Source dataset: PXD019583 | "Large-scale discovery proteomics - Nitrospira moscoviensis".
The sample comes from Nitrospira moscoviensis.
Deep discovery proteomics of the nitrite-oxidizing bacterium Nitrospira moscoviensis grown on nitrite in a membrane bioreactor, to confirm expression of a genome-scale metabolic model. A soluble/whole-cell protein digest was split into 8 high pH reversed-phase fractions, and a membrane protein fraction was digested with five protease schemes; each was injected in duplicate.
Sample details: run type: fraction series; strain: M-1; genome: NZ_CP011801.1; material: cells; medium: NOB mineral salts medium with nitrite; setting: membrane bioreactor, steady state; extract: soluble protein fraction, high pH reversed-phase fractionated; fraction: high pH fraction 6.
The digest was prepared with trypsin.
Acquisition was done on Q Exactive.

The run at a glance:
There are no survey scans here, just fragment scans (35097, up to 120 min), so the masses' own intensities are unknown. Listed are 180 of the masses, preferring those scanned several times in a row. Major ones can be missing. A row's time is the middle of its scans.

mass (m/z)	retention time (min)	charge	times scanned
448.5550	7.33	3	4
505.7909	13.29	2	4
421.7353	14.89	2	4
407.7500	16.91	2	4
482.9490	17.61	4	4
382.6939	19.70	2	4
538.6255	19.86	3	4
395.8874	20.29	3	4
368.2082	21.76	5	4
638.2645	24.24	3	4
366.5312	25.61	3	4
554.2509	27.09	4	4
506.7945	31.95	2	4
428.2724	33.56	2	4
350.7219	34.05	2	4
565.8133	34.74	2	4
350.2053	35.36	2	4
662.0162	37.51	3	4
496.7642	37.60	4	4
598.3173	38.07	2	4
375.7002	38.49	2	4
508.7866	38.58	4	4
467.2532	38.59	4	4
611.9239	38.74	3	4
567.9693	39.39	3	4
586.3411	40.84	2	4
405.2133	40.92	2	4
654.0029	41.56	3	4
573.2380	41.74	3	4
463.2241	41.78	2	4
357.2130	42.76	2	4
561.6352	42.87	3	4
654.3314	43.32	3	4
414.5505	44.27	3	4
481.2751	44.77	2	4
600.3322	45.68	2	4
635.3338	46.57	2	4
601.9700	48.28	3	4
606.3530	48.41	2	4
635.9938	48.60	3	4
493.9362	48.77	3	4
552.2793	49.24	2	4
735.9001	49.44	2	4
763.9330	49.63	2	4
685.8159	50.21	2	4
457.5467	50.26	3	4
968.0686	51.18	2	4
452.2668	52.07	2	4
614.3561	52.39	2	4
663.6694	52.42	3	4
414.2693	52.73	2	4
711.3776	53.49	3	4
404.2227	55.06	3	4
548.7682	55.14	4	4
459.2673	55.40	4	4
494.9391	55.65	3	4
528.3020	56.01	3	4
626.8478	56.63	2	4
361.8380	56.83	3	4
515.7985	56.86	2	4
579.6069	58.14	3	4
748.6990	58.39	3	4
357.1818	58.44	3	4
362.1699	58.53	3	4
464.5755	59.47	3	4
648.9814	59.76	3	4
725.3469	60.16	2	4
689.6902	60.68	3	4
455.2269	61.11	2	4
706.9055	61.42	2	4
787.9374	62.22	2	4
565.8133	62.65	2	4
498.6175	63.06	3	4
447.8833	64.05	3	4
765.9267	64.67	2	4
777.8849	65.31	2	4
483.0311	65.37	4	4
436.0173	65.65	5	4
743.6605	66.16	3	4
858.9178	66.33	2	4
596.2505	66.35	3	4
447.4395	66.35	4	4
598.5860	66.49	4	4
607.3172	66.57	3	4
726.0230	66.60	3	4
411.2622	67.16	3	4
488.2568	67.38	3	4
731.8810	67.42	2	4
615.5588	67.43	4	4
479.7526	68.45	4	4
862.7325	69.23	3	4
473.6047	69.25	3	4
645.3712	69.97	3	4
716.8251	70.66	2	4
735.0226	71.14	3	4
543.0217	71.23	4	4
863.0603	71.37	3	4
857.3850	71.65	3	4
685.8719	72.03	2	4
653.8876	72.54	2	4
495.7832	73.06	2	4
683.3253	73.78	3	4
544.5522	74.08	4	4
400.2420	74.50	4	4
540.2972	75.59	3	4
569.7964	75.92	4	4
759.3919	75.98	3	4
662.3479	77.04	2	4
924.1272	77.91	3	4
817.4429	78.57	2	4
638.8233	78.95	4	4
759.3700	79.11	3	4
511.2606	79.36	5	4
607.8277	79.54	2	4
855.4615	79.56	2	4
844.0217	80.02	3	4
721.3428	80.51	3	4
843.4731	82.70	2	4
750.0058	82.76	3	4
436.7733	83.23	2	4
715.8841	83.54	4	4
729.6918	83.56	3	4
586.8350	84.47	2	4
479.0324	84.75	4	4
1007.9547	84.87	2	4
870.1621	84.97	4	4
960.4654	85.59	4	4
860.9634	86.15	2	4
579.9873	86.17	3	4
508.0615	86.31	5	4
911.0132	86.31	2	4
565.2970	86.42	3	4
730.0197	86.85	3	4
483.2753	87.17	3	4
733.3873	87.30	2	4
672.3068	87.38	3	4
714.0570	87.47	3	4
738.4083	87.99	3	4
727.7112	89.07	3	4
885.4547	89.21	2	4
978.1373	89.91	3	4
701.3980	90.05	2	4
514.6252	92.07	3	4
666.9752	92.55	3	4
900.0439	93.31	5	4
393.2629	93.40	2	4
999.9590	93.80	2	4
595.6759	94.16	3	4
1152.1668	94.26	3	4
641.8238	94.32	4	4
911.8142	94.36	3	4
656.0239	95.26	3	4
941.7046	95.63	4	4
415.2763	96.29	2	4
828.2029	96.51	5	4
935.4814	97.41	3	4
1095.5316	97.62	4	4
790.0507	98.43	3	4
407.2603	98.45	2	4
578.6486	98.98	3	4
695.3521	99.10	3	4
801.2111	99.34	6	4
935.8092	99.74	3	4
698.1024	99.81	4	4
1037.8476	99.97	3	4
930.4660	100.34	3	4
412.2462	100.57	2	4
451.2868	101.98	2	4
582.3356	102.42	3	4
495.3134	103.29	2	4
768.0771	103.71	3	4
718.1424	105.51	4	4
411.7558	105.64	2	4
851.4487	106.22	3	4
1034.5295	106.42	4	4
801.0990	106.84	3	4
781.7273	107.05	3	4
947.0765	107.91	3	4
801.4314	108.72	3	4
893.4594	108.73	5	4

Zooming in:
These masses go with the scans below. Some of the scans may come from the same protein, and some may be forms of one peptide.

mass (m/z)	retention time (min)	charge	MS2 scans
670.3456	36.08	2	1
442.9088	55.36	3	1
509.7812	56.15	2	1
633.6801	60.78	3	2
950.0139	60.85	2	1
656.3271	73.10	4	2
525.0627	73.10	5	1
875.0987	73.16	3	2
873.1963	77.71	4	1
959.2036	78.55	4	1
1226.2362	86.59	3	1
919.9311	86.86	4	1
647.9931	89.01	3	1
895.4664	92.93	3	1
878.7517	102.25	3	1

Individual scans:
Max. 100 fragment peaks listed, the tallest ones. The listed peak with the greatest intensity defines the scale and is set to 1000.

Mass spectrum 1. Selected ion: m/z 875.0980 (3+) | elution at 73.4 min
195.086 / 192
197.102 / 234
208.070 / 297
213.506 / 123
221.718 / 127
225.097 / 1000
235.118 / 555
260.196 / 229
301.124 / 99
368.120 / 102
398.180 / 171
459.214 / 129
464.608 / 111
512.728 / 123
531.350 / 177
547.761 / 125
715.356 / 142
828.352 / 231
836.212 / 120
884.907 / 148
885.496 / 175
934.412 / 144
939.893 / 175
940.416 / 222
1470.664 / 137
Peak annotations:
260.196	y(2) +LK
531.350	y(5) +ASL
225.097	b(2) +SH
459.214	b(4) +PH
939.893	b(16)++
197.102	a(2)
398.180	internal PHY
715.356	internal PHYVFA
Top hit: SHPHYVFAHGDIC[+57.0215]DQNLVASLLK as its M+2 isotope
Confidence in the match: 0.55

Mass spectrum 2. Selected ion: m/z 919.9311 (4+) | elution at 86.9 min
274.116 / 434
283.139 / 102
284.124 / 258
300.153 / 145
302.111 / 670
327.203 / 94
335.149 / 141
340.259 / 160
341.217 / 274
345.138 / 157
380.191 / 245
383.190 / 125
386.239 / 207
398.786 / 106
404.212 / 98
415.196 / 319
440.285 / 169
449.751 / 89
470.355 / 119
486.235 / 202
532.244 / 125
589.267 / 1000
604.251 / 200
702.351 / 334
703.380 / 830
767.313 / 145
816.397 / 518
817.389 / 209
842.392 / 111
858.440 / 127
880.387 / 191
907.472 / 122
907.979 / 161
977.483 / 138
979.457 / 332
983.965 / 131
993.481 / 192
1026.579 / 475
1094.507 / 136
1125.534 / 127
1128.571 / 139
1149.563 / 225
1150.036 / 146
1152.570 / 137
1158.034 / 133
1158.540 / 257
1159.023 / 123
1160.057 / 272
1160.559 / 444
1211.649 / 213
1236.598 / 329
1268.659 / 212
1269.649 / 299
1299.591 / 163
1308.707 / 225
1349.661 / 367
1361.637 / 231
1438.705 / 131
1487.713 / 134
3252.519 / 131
Peak annotations:
532.244	y(5)
589.267	y(6) +G
702.351	y(7) +I
816.397	y(8) +N
979.457	y(9) +Y
1361.637	y(13)
842.392	y(16)++ +HGQ
1125.534	y(31)+++
302.111	b(2) +DW
415.196	b(3) +L
486.235	b(4) +A
1158.034	b(20)++
1299.591	b(23)++ +PGE
274.116	a(2)
283.139	internal GQP
284.124	internal PGE
300.153	internal AVE
380.191	internal IEH
383.190	internal PGEV
1158.540	b(20)++ 13C
Top hit: DWLAVEDHC[+57.0215]AGIEHVFLHGQPGEVYNIGGGNER as its M+1 isotope
Confidence in the match: 0.90

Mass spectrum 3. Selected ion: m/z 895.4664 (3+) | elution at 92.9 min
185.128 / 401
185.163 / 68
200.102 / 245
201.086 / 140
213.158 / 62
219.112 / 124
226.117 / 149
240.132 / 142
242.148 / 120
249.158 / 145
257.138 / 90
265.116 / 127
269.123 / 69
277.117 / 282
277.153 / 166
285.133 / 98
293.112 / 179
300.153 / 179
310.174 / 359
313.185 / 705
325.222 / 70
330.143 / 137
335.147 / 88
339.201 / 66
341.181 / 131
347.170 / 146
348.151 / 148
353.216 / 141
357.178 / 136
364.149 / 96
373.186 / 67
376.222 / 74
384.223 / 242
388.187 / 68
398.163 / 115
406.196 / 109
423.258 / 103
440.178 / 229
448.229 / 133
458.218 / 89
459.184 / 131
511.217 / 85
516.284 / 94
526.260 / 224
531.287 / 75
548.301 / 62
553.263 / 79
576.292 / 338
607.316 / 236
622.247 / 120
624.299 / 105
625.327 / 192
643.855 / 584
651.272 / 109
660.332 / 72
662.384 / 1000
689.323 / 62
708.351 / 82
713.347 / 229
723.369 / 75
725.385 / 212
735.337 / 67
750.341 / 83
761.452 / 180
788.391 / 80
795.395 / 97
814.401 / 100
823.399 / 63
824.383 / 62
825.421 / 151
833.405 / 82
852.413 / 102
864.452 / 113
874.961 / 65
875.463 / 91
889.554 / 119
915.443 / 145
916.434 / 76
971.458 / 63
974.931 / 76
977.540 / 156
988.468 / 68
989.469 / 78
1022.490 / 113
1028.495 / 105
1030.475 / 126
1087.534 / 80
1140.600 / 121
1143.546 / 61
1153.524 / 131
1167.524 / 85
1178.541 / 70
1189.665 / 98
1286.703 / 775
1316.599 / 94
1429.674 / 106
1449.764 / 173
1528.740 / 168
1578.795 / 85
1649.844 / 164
Peak annotations:
310.174	y(2) +YK
423.258	y(3) +L
662.384	y(6) +PAA
761.452	y(7) +V
889.554	y(8) +K
1286.703	y(12)
643.855	y(12)++
1449.764	y(13) +Y
725.385	y(13)++
1578.795	y(14) +E
1649.844	y(15) +A
825.421	y(15)++
874.961	y(16)++ +V
185.128	b(2) +AI
313.185	b(3) +Q
384.223	b(4) +A
531.287	b(5) +F
660.332	b(6) +E
823.399	b(7) +Y
548.301	y(5)-NH3
1087.534	b(20)-NH3++
795.395	a(7)
240.132	internal PAA
269.123	internal PGN
300.153	internal VAE
325.222	internal KVP
330.143	internal AFE-H2O
339.201	internal VPAA
347.170	internal QAF
348.151	internal AFE
353.216	internal PAAL
364.149	internal AEY
376.222	internal YLV
388.187	internal EYL-H2O
398.163	internal PGNE
406.196	internal EYL
440.178	internal FEY
511.217	internal AFEY
526.260	internal PGNEK
553.263	internal FEYL
625.327	internal PGNEKV
875.463	y(16)++ 13C
Top hit: AIQAFEYLVAEYPGNEKVPAALYK
Confidence in the match: 0.99

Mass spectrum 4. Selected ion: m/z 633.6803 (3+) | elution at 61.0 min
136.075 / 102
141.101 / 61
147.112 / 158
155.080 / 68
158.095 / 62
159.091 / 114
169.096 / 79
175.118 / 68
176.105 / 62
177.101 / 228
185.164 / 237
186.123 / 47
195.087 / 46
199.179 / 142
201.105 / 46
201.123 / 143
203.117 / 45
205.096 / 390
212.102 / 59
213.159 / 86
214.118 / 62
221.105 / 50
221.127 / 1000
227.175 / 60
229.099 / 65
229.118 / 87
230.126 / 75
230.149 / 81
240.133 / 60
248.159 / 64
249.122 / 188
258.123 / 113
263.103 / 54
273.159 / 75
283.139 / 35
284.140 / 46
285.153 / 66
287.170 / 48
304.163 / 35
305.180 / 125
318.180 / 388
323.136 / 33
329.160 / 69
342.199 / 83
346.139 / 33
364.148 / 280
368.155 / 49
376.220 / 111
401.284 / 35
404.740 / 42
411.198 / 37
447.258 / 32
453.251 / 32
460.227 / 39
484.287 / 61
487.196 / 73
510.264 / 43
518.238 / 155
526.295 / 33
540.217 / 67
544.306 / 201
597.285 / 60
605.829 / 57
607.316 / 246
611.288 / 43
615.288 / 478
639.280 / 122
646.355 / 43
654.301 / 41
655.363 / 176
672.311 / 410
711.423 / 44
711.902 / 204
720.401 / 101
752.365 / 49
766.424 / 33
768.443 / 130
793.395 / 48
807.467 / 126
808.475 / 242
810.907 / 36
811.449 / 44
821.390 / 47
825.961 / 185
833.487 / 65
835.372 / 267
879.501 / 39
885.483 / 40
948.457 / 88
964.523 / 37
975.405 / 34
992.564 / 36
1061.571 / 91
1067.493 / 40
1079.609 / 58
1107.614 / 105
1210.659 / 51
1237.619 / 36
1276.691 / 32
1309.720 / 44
Peak annotations:
147.112	y(1) +K
248.159	y(2) +T
305.180	y(3) +G
376.220	y(4) +A
447.258	y(5) +A
544.306	y(6) +P
484.287	y(10)++
1210.659	y(12) +QD
605.829	y(12)++
1309.720	y(13) +V
655.363	y(13)++
711.902	y(14)++ +L
768.443	y(15)++ +I
825.961	y(16)++ +D
249.122	b(2) +TF
364.148	b(3) +D
230.149	y(2)-H2O
287.170	y(3)-H2O
526.295	y(6)-H2O
646.355	y(13)-H2O++
346.139	b(3)-H2O
221.127	a(2)
240.133	internal PAA
342.199	internal DIL
Top hit: TFDILVQDRPAVPAAGTK
Confidence in the match: 0.99

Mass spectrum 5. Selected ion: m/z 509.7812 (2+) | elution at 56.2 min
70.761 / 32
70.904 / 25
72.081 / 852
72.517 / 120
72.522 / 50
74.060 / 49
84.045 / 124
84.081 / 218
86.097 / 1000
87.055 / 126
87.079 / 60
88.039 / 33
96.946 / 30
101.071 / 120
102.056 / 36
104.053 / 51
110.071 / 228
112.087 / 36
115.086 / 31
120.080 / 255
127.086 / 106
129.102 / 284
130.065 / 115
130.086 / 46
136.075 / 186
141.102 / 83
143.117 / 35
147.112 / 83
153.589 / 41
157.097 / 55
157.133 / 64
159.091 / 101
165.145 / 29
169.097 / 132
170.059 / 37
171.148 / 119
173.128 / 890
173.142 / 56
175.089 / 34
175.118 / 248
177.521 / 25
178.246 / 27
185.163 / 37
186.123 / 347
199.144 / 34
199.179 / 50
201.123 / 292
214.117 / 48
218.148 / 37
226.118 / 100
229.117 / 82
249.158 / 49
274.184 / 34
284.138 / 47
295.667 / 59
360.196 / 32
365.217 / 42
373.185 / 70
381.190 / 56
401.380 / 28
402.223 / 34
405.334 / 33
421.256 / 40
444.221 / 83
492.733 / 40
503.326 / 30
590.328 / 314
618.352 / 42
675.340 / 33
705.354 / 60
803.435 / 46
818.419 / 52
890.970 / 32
Peak annotations:
147.112	y(1) +K
218.148	y(2) +A
365.217	y(3) +F
590.328	y(6) +PGA
295.667	y(6)++
705.354	y(7) +D
201.123	b(2) +SI
129.102	y(1)-H2O
130.086	y(1)-NH3
173.128	a(2)
226.118	internal PGA
373.185	internal PGAF
444.221	internal PGAFA
84.081	imm. K-NH3
86.097	imm. L/I
88.039	imm. D
120.080	imm. F
Top hit: SILDPGAFAK
Confidence in the match: 0.99

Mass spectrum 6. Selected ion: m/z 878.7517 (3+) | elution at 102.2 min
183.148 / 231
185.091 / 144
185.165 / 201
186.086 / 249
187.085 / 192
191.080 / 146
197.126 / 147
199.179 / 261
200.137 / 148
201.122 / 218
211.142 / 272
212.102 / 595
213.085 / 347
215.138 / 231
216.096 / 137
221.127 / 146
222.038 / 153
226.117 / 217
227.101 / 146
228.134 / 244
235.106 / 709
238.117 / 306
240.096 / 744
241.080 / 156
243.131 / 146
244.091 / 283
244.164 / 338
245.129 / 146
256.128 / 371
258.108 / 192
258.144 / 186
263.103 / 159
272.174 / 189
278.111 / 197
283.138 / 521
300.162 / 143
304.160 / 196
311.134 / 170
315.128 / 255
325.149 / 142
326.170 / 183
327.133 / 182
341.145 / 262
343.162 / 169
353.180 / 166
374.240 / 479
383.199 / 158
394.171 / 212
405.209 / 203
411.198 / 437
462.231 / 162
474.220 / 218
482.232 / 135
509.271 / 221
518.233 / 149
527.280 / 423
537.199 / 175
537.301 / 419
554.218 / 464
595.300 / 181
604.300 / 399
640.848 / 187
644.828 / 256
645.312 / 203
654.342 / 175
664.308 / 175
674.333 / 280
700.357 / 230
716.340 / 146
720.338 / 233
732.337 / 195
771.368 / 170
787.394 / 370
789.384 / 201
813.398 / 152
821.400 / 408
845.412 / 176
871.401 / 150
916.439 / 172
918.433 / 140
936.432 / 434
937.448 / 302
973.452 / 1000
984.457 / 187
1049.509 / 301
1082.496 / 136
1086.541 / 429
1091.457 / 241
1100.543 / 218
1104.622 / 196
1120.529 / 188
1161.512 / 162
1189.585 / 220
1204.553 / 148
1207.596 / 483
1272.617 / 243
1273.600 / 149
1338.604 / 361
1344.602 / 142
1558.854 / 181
Peak annotations:
374.240	y(3) +NLK
537.301	y(4) +Y
700.357	y(5) +Y
787.394	y(6) +S
916.439	y(7) +E
973.452	y(8) +G
1086.541	y(9) +L
1272.617	y(10) +W
263.103	b(2) +DF
518.233	b(5) +PGT
789.384	b(8) +SLA
1100.543	y(19)-H2O++
771.368	b(8)-H2O
1344.602	b(13)-H2O
235.106	a(2)
238.117	internal PGT-H2O
256.128	internal PGT
283.138	internal APN
343.162	internal PGTS
411.198	internal PNAQ
527.280	internal PGTSLA
Top hit: DFPGTSLAPNAQYWLGESYYNLK
Confidence in the match: 0.99

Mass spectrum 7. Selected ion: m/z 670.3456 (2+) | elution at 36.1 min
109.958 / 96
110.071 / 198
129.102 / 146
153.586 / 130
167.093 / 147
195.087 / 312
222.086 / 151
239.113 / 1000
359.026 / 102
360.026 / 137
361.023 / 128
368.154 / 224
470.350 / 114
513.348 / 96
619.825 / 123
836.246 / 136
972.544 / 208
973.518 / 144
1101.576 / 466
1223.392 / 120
Peak annotations:
513.348	y(4)
972.544	y(7) +SWW
1101.576	y(8) +E
619.825	y(9)++ +H
239.113	b(2) +TH
368.154	b(3) +E
129.102	y(1)-H2O
110.071	imm. H
Top hit: THESWWRPIK
Confidence in the match: 0.90

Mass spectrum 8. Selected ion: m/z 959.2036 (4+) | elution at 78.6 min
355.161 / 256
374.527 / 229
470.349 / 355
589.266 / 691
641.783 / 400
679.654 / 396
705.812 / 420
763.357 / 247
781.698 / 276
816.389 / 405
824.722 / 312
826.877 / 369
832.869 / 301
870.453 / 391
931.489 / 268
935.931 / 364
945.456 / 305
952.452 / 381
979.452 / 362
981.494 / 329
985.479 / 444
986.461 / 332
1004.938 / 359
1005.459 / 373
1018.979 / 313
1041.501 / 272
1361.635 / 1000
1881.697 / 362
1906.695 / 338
Peak annotations:
589.266	y(6)
816.389	y(8) +NI
979.452	y(9) +Y
1361.635	y(13)
870.453	b(7)
985.479	b(8) +D
641.783	b(10)++ +HC[+57.0215]
705.812	b(12)++ +AG
826.877	b(14)++ +IE
781.698	b(20)+++
935.931	b(16)-H2O++
Top hit: RDWLAVEDHC[+57.0215]AGIEHVFLHGQPGEVYNIGGGNER as its M+2 isotope
Confidence in the match: 0.90

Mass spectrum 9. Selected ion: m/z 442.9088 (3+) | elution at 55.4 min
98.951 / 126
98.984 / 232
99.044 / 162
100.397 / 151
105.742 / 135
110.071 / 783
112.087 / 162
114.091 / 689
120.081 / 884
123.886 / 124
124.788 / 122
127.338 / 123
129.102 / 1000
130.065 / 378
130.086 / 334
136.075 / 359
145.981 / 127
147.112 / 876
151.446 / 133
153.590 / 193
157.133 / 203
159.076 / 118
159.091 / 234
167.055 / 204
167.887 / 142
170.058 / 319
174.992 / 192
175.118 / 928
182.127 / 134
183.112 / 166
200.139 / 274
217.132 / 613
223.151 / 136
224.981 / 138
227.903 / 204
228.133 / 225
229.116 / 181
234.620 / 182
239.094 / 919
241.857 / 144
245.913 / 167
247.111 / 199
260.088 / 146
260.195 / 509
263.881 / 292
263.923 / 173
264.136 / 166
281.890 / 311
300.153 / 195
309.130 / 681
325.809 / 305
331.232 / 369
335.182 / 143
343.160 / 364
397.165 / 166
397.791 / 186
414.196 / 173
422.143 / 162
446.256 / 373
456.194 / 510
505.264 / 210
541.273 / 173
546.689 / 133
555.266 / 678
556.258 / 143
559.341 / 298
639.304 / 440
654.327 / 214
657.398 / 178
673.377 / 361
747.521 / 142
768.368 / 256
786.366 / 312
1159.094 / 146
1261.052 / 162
Peak annotations:
147.112	y(1) +K
260.195	y(2) +L
331.232	y(3) +A
446.256	y(4) +D
559.341	y(5) +L
673.377	y(6) +N
309.130	b(3) +NGH
456.194	b(4) +F
555.266	b(5) +V
654.327	b(6) +V
768.368	b(7) +N
129.102	y(1)-H2O
130.086	y(1)-NH3
300.153	internal LDA
343.160	internal NLD
414.196	internal NLDA
110.071	imm. H
120.081	imm. F
Top hit: NGHFVVNLDALK
Confidence in the match: 0.99

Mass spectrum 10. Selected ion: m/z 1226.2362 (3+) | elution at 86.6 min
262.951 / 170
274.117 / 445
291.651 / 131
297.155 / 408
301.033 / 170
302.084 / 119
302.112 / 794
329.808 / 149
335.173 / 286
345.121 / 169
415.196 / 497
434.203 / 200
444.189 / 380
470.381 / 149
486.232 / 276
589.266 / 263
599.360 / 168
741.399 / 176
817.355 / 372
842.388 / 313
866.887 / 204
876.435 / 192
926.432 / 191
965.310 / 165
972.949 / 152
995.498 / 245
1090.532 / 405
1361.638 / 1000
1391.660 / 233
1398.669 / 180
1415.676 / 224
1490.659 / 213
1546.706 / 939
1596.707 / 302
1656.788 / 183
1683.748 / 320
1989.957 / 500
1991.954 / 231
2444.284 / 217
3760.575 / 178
Peak annotations:
589.266	y(6)
1361.638	y(13)
1546.706	y(15) +GQ
842.388	y(16)++ +H
1090.532	y(20)++
302.112	b(2) +DW
415.196	b(3) +L
486.232	b(4) +A
817.355	b(14)++
866.887	b(15)++ +V
274.117	a(2)
Top hit: DWLAVEDHC[+57.0215]AGIEHVFLHGQPGEVYNIGGGNER as its M+1 isotope
Confidence in the match: 0.90

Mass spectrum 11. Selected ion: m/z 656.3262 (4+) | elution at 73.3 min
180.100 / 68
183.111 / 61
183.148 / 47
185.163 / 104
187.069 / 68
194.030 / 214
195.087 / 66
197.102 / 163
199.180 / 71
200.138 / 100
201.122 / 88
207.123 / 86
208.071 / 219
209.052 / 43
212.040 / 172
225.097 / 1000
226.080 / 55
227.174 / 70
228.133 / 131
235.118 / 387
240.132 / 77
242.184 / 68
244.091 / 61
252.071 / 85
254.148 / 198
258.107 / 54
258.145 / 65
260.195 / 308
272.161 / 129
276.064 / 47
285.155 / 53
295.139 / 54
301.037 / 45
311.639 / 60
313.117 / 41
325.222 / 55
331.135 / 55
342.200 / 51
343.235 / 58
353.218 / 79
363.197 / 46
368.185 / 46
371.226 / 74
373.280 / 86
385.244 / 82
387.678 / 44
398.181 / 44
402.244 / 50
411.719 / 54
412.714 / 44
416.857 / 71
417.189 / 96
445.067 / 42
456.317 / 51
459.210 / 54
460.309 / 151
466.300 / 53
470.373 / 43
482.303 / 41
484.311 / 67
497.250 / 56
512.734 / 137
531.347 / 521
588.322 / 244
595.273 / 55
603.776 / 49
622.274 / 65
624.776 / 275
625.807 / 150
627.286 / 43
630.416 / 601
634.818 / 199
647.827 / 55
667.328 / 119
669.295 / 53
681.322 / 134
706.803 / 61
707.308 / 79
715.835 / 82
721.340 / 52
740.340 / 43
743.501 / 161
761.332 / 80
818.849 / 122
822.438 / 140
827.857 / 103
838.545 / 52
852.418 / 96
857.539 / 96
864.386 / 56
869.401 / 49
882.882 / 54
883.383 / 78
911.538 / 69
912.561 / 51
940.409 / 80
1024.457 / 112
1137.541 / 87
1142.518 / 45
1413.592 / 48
Peak annotations:
260.195	y(2) +LK
373.280	y(3) +L
460.309	y(4) +S
531.347	y(5) +A
630.416	y(6) +V
743.501	y(7) +L
857.539	y(8) +N
225.097	b(2) +SH
459.210	b(4) +PH
622.274	b(5) +Y
311.639	b(5)++
721.340	b(6) +V
624.776	b(11)++
416.857	b(11)+++
681.322	b(12)++ +I
761.332	b(13)++ +C[+57.0215]
818.849	b(14)++ +D
882.882	b(15)++ +Q
242.184	y(2)-H2O
197.102	a(2)
240.132	internal VAS-H2O
254.148	internal ASL-H2O
258.145	internal VAS
272.161	internal ASL
371.226	internal LVAS
385.244	internal ASLL
398.181	internal PHY
497.250	internal PHYV
417.189	b(11)+++ 13C
883.383	b(15)++ 13C
Top hit: SHPHYVFAHGDIC[+57.0215]DQNLVASLLK as its M+1 isotope
Confidence in the match: 0.99

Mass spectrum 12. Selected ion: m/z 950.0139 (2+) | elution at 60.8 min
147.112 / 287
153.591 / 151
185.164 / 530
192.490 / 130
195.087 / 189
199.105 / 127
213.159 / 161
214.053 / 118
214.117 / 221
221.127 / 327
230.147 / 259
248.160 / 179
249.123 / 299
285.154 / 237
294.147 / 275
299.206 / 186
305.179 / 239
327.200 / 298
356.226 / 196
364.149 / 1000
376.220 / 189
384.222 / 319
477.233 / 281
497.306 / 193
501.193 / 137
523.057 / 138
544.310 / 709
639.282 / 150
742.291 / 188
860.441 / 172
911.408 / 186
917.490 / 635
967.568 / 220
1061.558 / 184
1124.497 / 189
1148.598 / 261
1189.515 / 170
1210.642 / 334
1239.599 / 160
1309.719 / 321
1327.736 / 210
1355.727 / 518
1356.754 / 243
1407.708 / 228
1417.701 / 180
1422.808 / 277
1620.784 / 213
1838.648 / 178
The same neutral mass as scan 4, at another charge and at about the same time. Recurring here: scan 4's b(3), y(1), y(2), y(3), y(4), y(6), y(12) and y(13).
Peak annotations:
147.112	y(1) +K
248.160	y(2) +T
305.179	y(3) +G
376.220	y(4) +A
544.310	y(6) +PA
967.568	y(10)
1210.642	y(12) +QD
1309.719	y(13) +V
1422.808	y(14) +L
249.123	b(2) +TF
364.149	b(3) +D
477.233	b(4) +I
1355.727	b(12)
230.147	y(2)-H2O
221.127	a(2)
1327.736	a(12)
185.164	internal LV-CO
213.159	internal LV
Top hit: TFDILVQDRPAVPAAGTK
Confidence in the match: 0.99

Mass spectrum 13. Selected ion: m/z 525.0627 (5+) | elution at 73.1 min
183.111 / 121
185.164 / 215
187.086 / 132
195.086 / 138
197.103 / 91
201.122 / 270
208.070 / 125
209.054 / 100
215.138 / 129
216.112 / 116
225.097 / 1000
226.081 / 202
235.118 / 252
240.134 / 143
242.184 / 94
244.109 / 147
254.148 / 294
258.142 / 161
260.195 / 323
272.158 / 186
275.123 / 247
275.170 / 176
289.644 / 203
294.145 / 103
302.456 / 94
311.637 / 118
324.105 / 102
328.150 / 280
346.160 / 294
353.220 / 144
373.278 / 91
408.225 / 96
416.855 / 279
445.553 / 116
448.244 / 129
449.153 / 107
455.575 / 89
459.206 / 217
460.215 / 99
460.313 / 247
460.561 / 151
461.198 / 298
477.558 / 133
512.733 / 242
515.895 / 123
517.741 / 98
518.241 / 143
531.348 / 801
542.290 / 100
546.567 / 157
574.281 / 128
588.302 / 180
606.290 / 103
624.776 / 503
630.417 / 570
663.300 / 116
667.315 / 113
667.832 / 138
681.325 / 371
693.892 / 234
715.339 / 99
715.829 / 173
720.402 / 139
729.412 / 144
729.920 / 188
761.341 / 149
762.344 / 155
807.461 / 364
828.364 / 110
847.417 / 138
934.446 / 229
Peak annotations:
260.195	y(2) +LK
373.278	y(3) +L
460.313	y(4) +S
531.348	y(5) +A
630.417	y(6) +V
225.097	b(2) +SH
459.206	b(4) +PH
311.637	b(5)++ +Y
624.776	b(11)++
416.855	b(11)+++
681.325	b(12)++ +I
761.341	b(13)++ +C[+57.0215]
242.184	y(2)-H2O
197.103	a(2)
240.134	internal VAS-H2O
254.148	internal ASL-H2O
258.142	internal VAS
272.158	internal ASL
Top hit: SHPHYVFAHGDIC[+57.0215]DQNLVASLLK
Confidence in the match: 0.99

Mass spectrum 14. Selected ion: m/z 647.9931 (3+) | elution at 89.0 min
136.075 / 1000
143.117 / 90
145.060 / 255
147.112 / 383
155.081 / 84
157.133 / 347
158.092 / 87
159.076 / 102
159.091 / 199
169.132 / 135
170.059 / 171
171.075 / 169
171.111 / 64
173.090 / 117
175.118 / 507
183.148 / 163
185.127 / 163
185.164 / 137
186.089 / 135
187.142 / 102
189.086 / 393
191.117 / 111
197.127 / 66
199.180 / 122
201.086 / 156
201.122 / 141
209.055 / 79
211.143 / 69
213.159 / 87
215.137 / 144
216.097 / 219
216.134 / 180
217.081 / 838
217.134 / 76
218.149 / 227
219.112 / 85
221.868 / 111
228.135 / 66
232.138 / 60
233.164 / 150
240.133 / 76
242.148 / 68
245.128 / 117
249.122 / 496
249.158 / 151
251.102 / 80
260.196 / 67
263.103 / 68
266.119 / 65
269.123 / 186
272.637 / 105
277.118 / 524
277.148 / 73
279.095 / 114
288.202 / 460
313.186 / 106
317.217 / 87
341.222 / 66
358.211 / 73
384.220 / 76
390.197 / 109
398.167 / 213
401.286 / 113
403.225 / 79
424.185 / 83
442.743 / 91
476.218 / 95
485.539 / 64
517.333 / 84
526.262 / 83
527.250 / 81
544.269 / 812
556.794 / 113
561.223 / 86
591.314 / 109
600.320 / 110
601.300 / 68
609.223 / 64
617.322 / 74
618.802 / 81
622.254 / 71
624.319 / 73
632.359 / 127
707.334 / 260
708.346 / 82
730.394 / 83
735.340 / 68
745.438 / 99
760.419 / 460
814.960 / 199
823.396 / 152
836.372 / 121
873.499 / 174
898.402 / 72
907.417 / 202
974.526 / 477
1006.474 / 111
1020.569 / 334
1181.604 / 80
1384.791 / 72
Compared with scan 3, this peptide measures about 742.42 Da lighter. The peaks in common include that scan's b(2), b(3), b(4) and b(7). Moved by the same mass, divided by the ion's charge: scan 3's y(12)++ to 272.637 (y(5)++ here), y(13) to 707.334 (y(6) here), y(14) to 836.372 (y(7) here), y(15) to 907.417 (y(8) here).
Peak annotations:
147.112	y(1) +K
390.197	y(3) +NE
544.269	y(5) +PG
272.637	y(5)++
707.334	y(6) +Y
836.372	y(7) +E
907.417	y(8) +A
1006.474	y(9) +V
185.127	b(2) +AI
313.186	b(3) +Q
384.220	b(4) +A
823.396	b(7) +FEY
526.262	y(5)-H2O
527.250	y(5)-NH3
157.133	a(2)
269.123	internal PGN
398.167	internal PGNE
136.075	imm. Y
Top hit: AIQAFEYLVAEYPGNEK
Confidence in the match: 0.90

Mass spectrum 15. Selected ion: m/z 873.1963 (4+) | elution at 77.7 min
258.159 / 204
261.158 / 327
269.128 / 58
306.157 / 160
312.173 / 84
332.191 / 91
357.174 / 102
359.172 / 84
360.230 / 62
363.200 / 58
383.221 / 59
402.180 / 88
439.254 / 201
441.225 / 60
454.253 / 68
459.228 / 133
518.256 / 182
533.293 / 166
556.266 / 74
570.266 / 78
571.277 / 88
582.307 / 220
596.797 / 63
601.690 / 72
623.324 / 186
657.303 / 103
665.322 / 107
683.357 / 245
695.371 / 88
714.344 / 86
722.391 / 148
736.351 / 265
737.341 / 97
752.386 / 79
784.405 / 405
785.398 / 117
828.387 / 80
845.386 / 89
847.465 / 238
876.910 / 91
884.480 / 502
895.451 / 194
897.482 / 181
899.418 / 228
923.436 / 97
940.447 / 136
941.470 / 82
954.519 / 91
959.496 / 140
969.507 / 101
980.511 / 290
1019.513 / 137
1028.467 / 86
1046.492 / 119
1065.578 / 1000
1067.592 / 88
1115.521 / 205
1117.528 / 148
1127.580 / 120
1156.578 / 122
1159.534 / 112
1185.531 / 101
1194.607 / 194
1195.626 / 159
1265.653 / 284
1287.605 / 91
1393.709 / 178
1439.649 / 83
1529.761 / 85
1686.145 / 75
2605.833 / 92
Peak annotations:
312.173	y(2) +HR
383.221	y(3) +A
454.253	y(4) +A
582.307	y(6) +GA
683.357	y(7) +T
784.405	y(8) +T
897.482	y(9) +L
1065.578	y(11) +PA
533.293	y(11)++
1194.607	y(12) +E
1265.653	y(13) +A
1393.709	y(14) +Q
980.511	y(19)++
959.496	b(8)
1127.580	b(10) +PA
1287.605	b(11) +C[+57.0215]
752.386	y(15)-H2O++
941.470	b(8)-H2O
258.159	a(2)
357.174	internal LDQ
402.180	internal C[+57.0215]LQ
439.254	internal PILD
570.266	internal PAC[+57.0215]LQ
695.371	internal PILDQQ
Top hit: WVKPPTYSPAC[+57.0215]LQPILDQQAEPALTTGAAAHR as its M+2 isotope
Confidence in the match: 0.85
Other candidates: WVKPPTYSPAC[+57.0215]LQ[+0.9840]PILDQQAEPALTTGAAAHR as its M+1 isotope (confidence 0.05)

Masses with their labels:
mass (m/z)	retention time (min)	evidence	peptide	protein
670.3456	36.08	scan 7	THESWWRPIK	rmlB
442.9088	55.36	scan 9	NGHFVVNLDALK	rmlB
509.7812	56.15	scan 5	SILDPGAFAK	rmlB
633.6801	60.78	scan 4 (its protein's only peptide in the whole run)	TFDILVQDRPAVPAAGTK	Phosphoribosyl-ATP pyrophosphohydrolase (A0A0K2G8C6) (rests on one peptide)
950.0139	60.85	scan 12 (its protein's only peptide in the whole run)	TFDILVQDRPAVPAAGTK	Phosphoribosyl-ATP pyrophosphohydrolase (A0A0K2G8C6) (rests on one peptide)
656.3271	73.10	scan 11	SHPHYVFAHGDIC[+57.0215]DQNLVASLLK as its M+1 isotope	rmlB
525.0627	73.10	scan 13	SHPHYVFAHGDIC[+57.0215]DQNLVASLLK	rmlB
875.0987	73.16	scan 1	SHPHYVFAHGDIC[+57.0215]DQNLVASLLK as its M+2 isotope (uncertain)	rmlB, if the peptide is right
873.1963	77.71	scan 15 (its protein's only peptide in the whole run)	WVKPPTYSPAC[+57.0215]LQPILDQQAEPALTTGAAAHR as its M+2 isotope	Phosphoribosyl-ATP pyrophosphohydrolase (A0A0K2G8C6) (rests on one peptide)
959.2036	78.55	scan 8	RDWLAVEDHC[+57.0215]AGIEHVFLHGQPGEVYNIGGGNER as its M+2 isotope	rmlB
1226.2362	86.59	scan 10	DWLAVEDHC[+57.0215]AGIEHVFLHGQPGEVYNIGGGNER as its M+1 isotope	rmlB
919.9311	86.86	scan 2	DWLAVEDHC[+57.0215]AGIEHVFLHGQPGEVYNIGGGNER as its M+1 isotope	rmlB
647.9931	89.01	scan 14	AIQAFEYLVAEYPGNEK	Putative Tol-Pal system protein YbgF (A0A0K2GGJ8)
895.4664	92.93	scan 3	AIQAFEYLVAEYPGNEKVPAALYK	Putative Tol-Pal system protein YbgF (A0A0K2GGJ8)
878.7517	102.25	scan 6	DFPGTSLAPNAQYWLGESYYNLK	Putative Tol-Pal system protein YbgF (A0A0K2GGJ8)

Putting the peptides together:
- Scans 2, 5, 7, 8, 9, 10, 11 and 13: 6 peptides of dTDP-glucose 4,6-dehydratase (rmlB, A0A0K2GGY4). These scans cover residues 23-34, 47-69, 88-97, 211-244 and 308-317 of its 341 residues. Scan 1 may belong here too.
- Scans 3, 6 and 14: 3 peptides of Putative Tol-Pal system protein YbgF (NITMOv2_3693, A0A0K2GGJ8). These scans cover residues 167-189 and 194-217 of its 259 residues.
- Scans 4, 12 and 15: 2 peptides of Phosphoribosyl-ATP pyrophosphohydrolase (NITMOv2_0416, A0A0K2G8C6). These scans cover residues 14-31 and 104-135 of its 143 residues.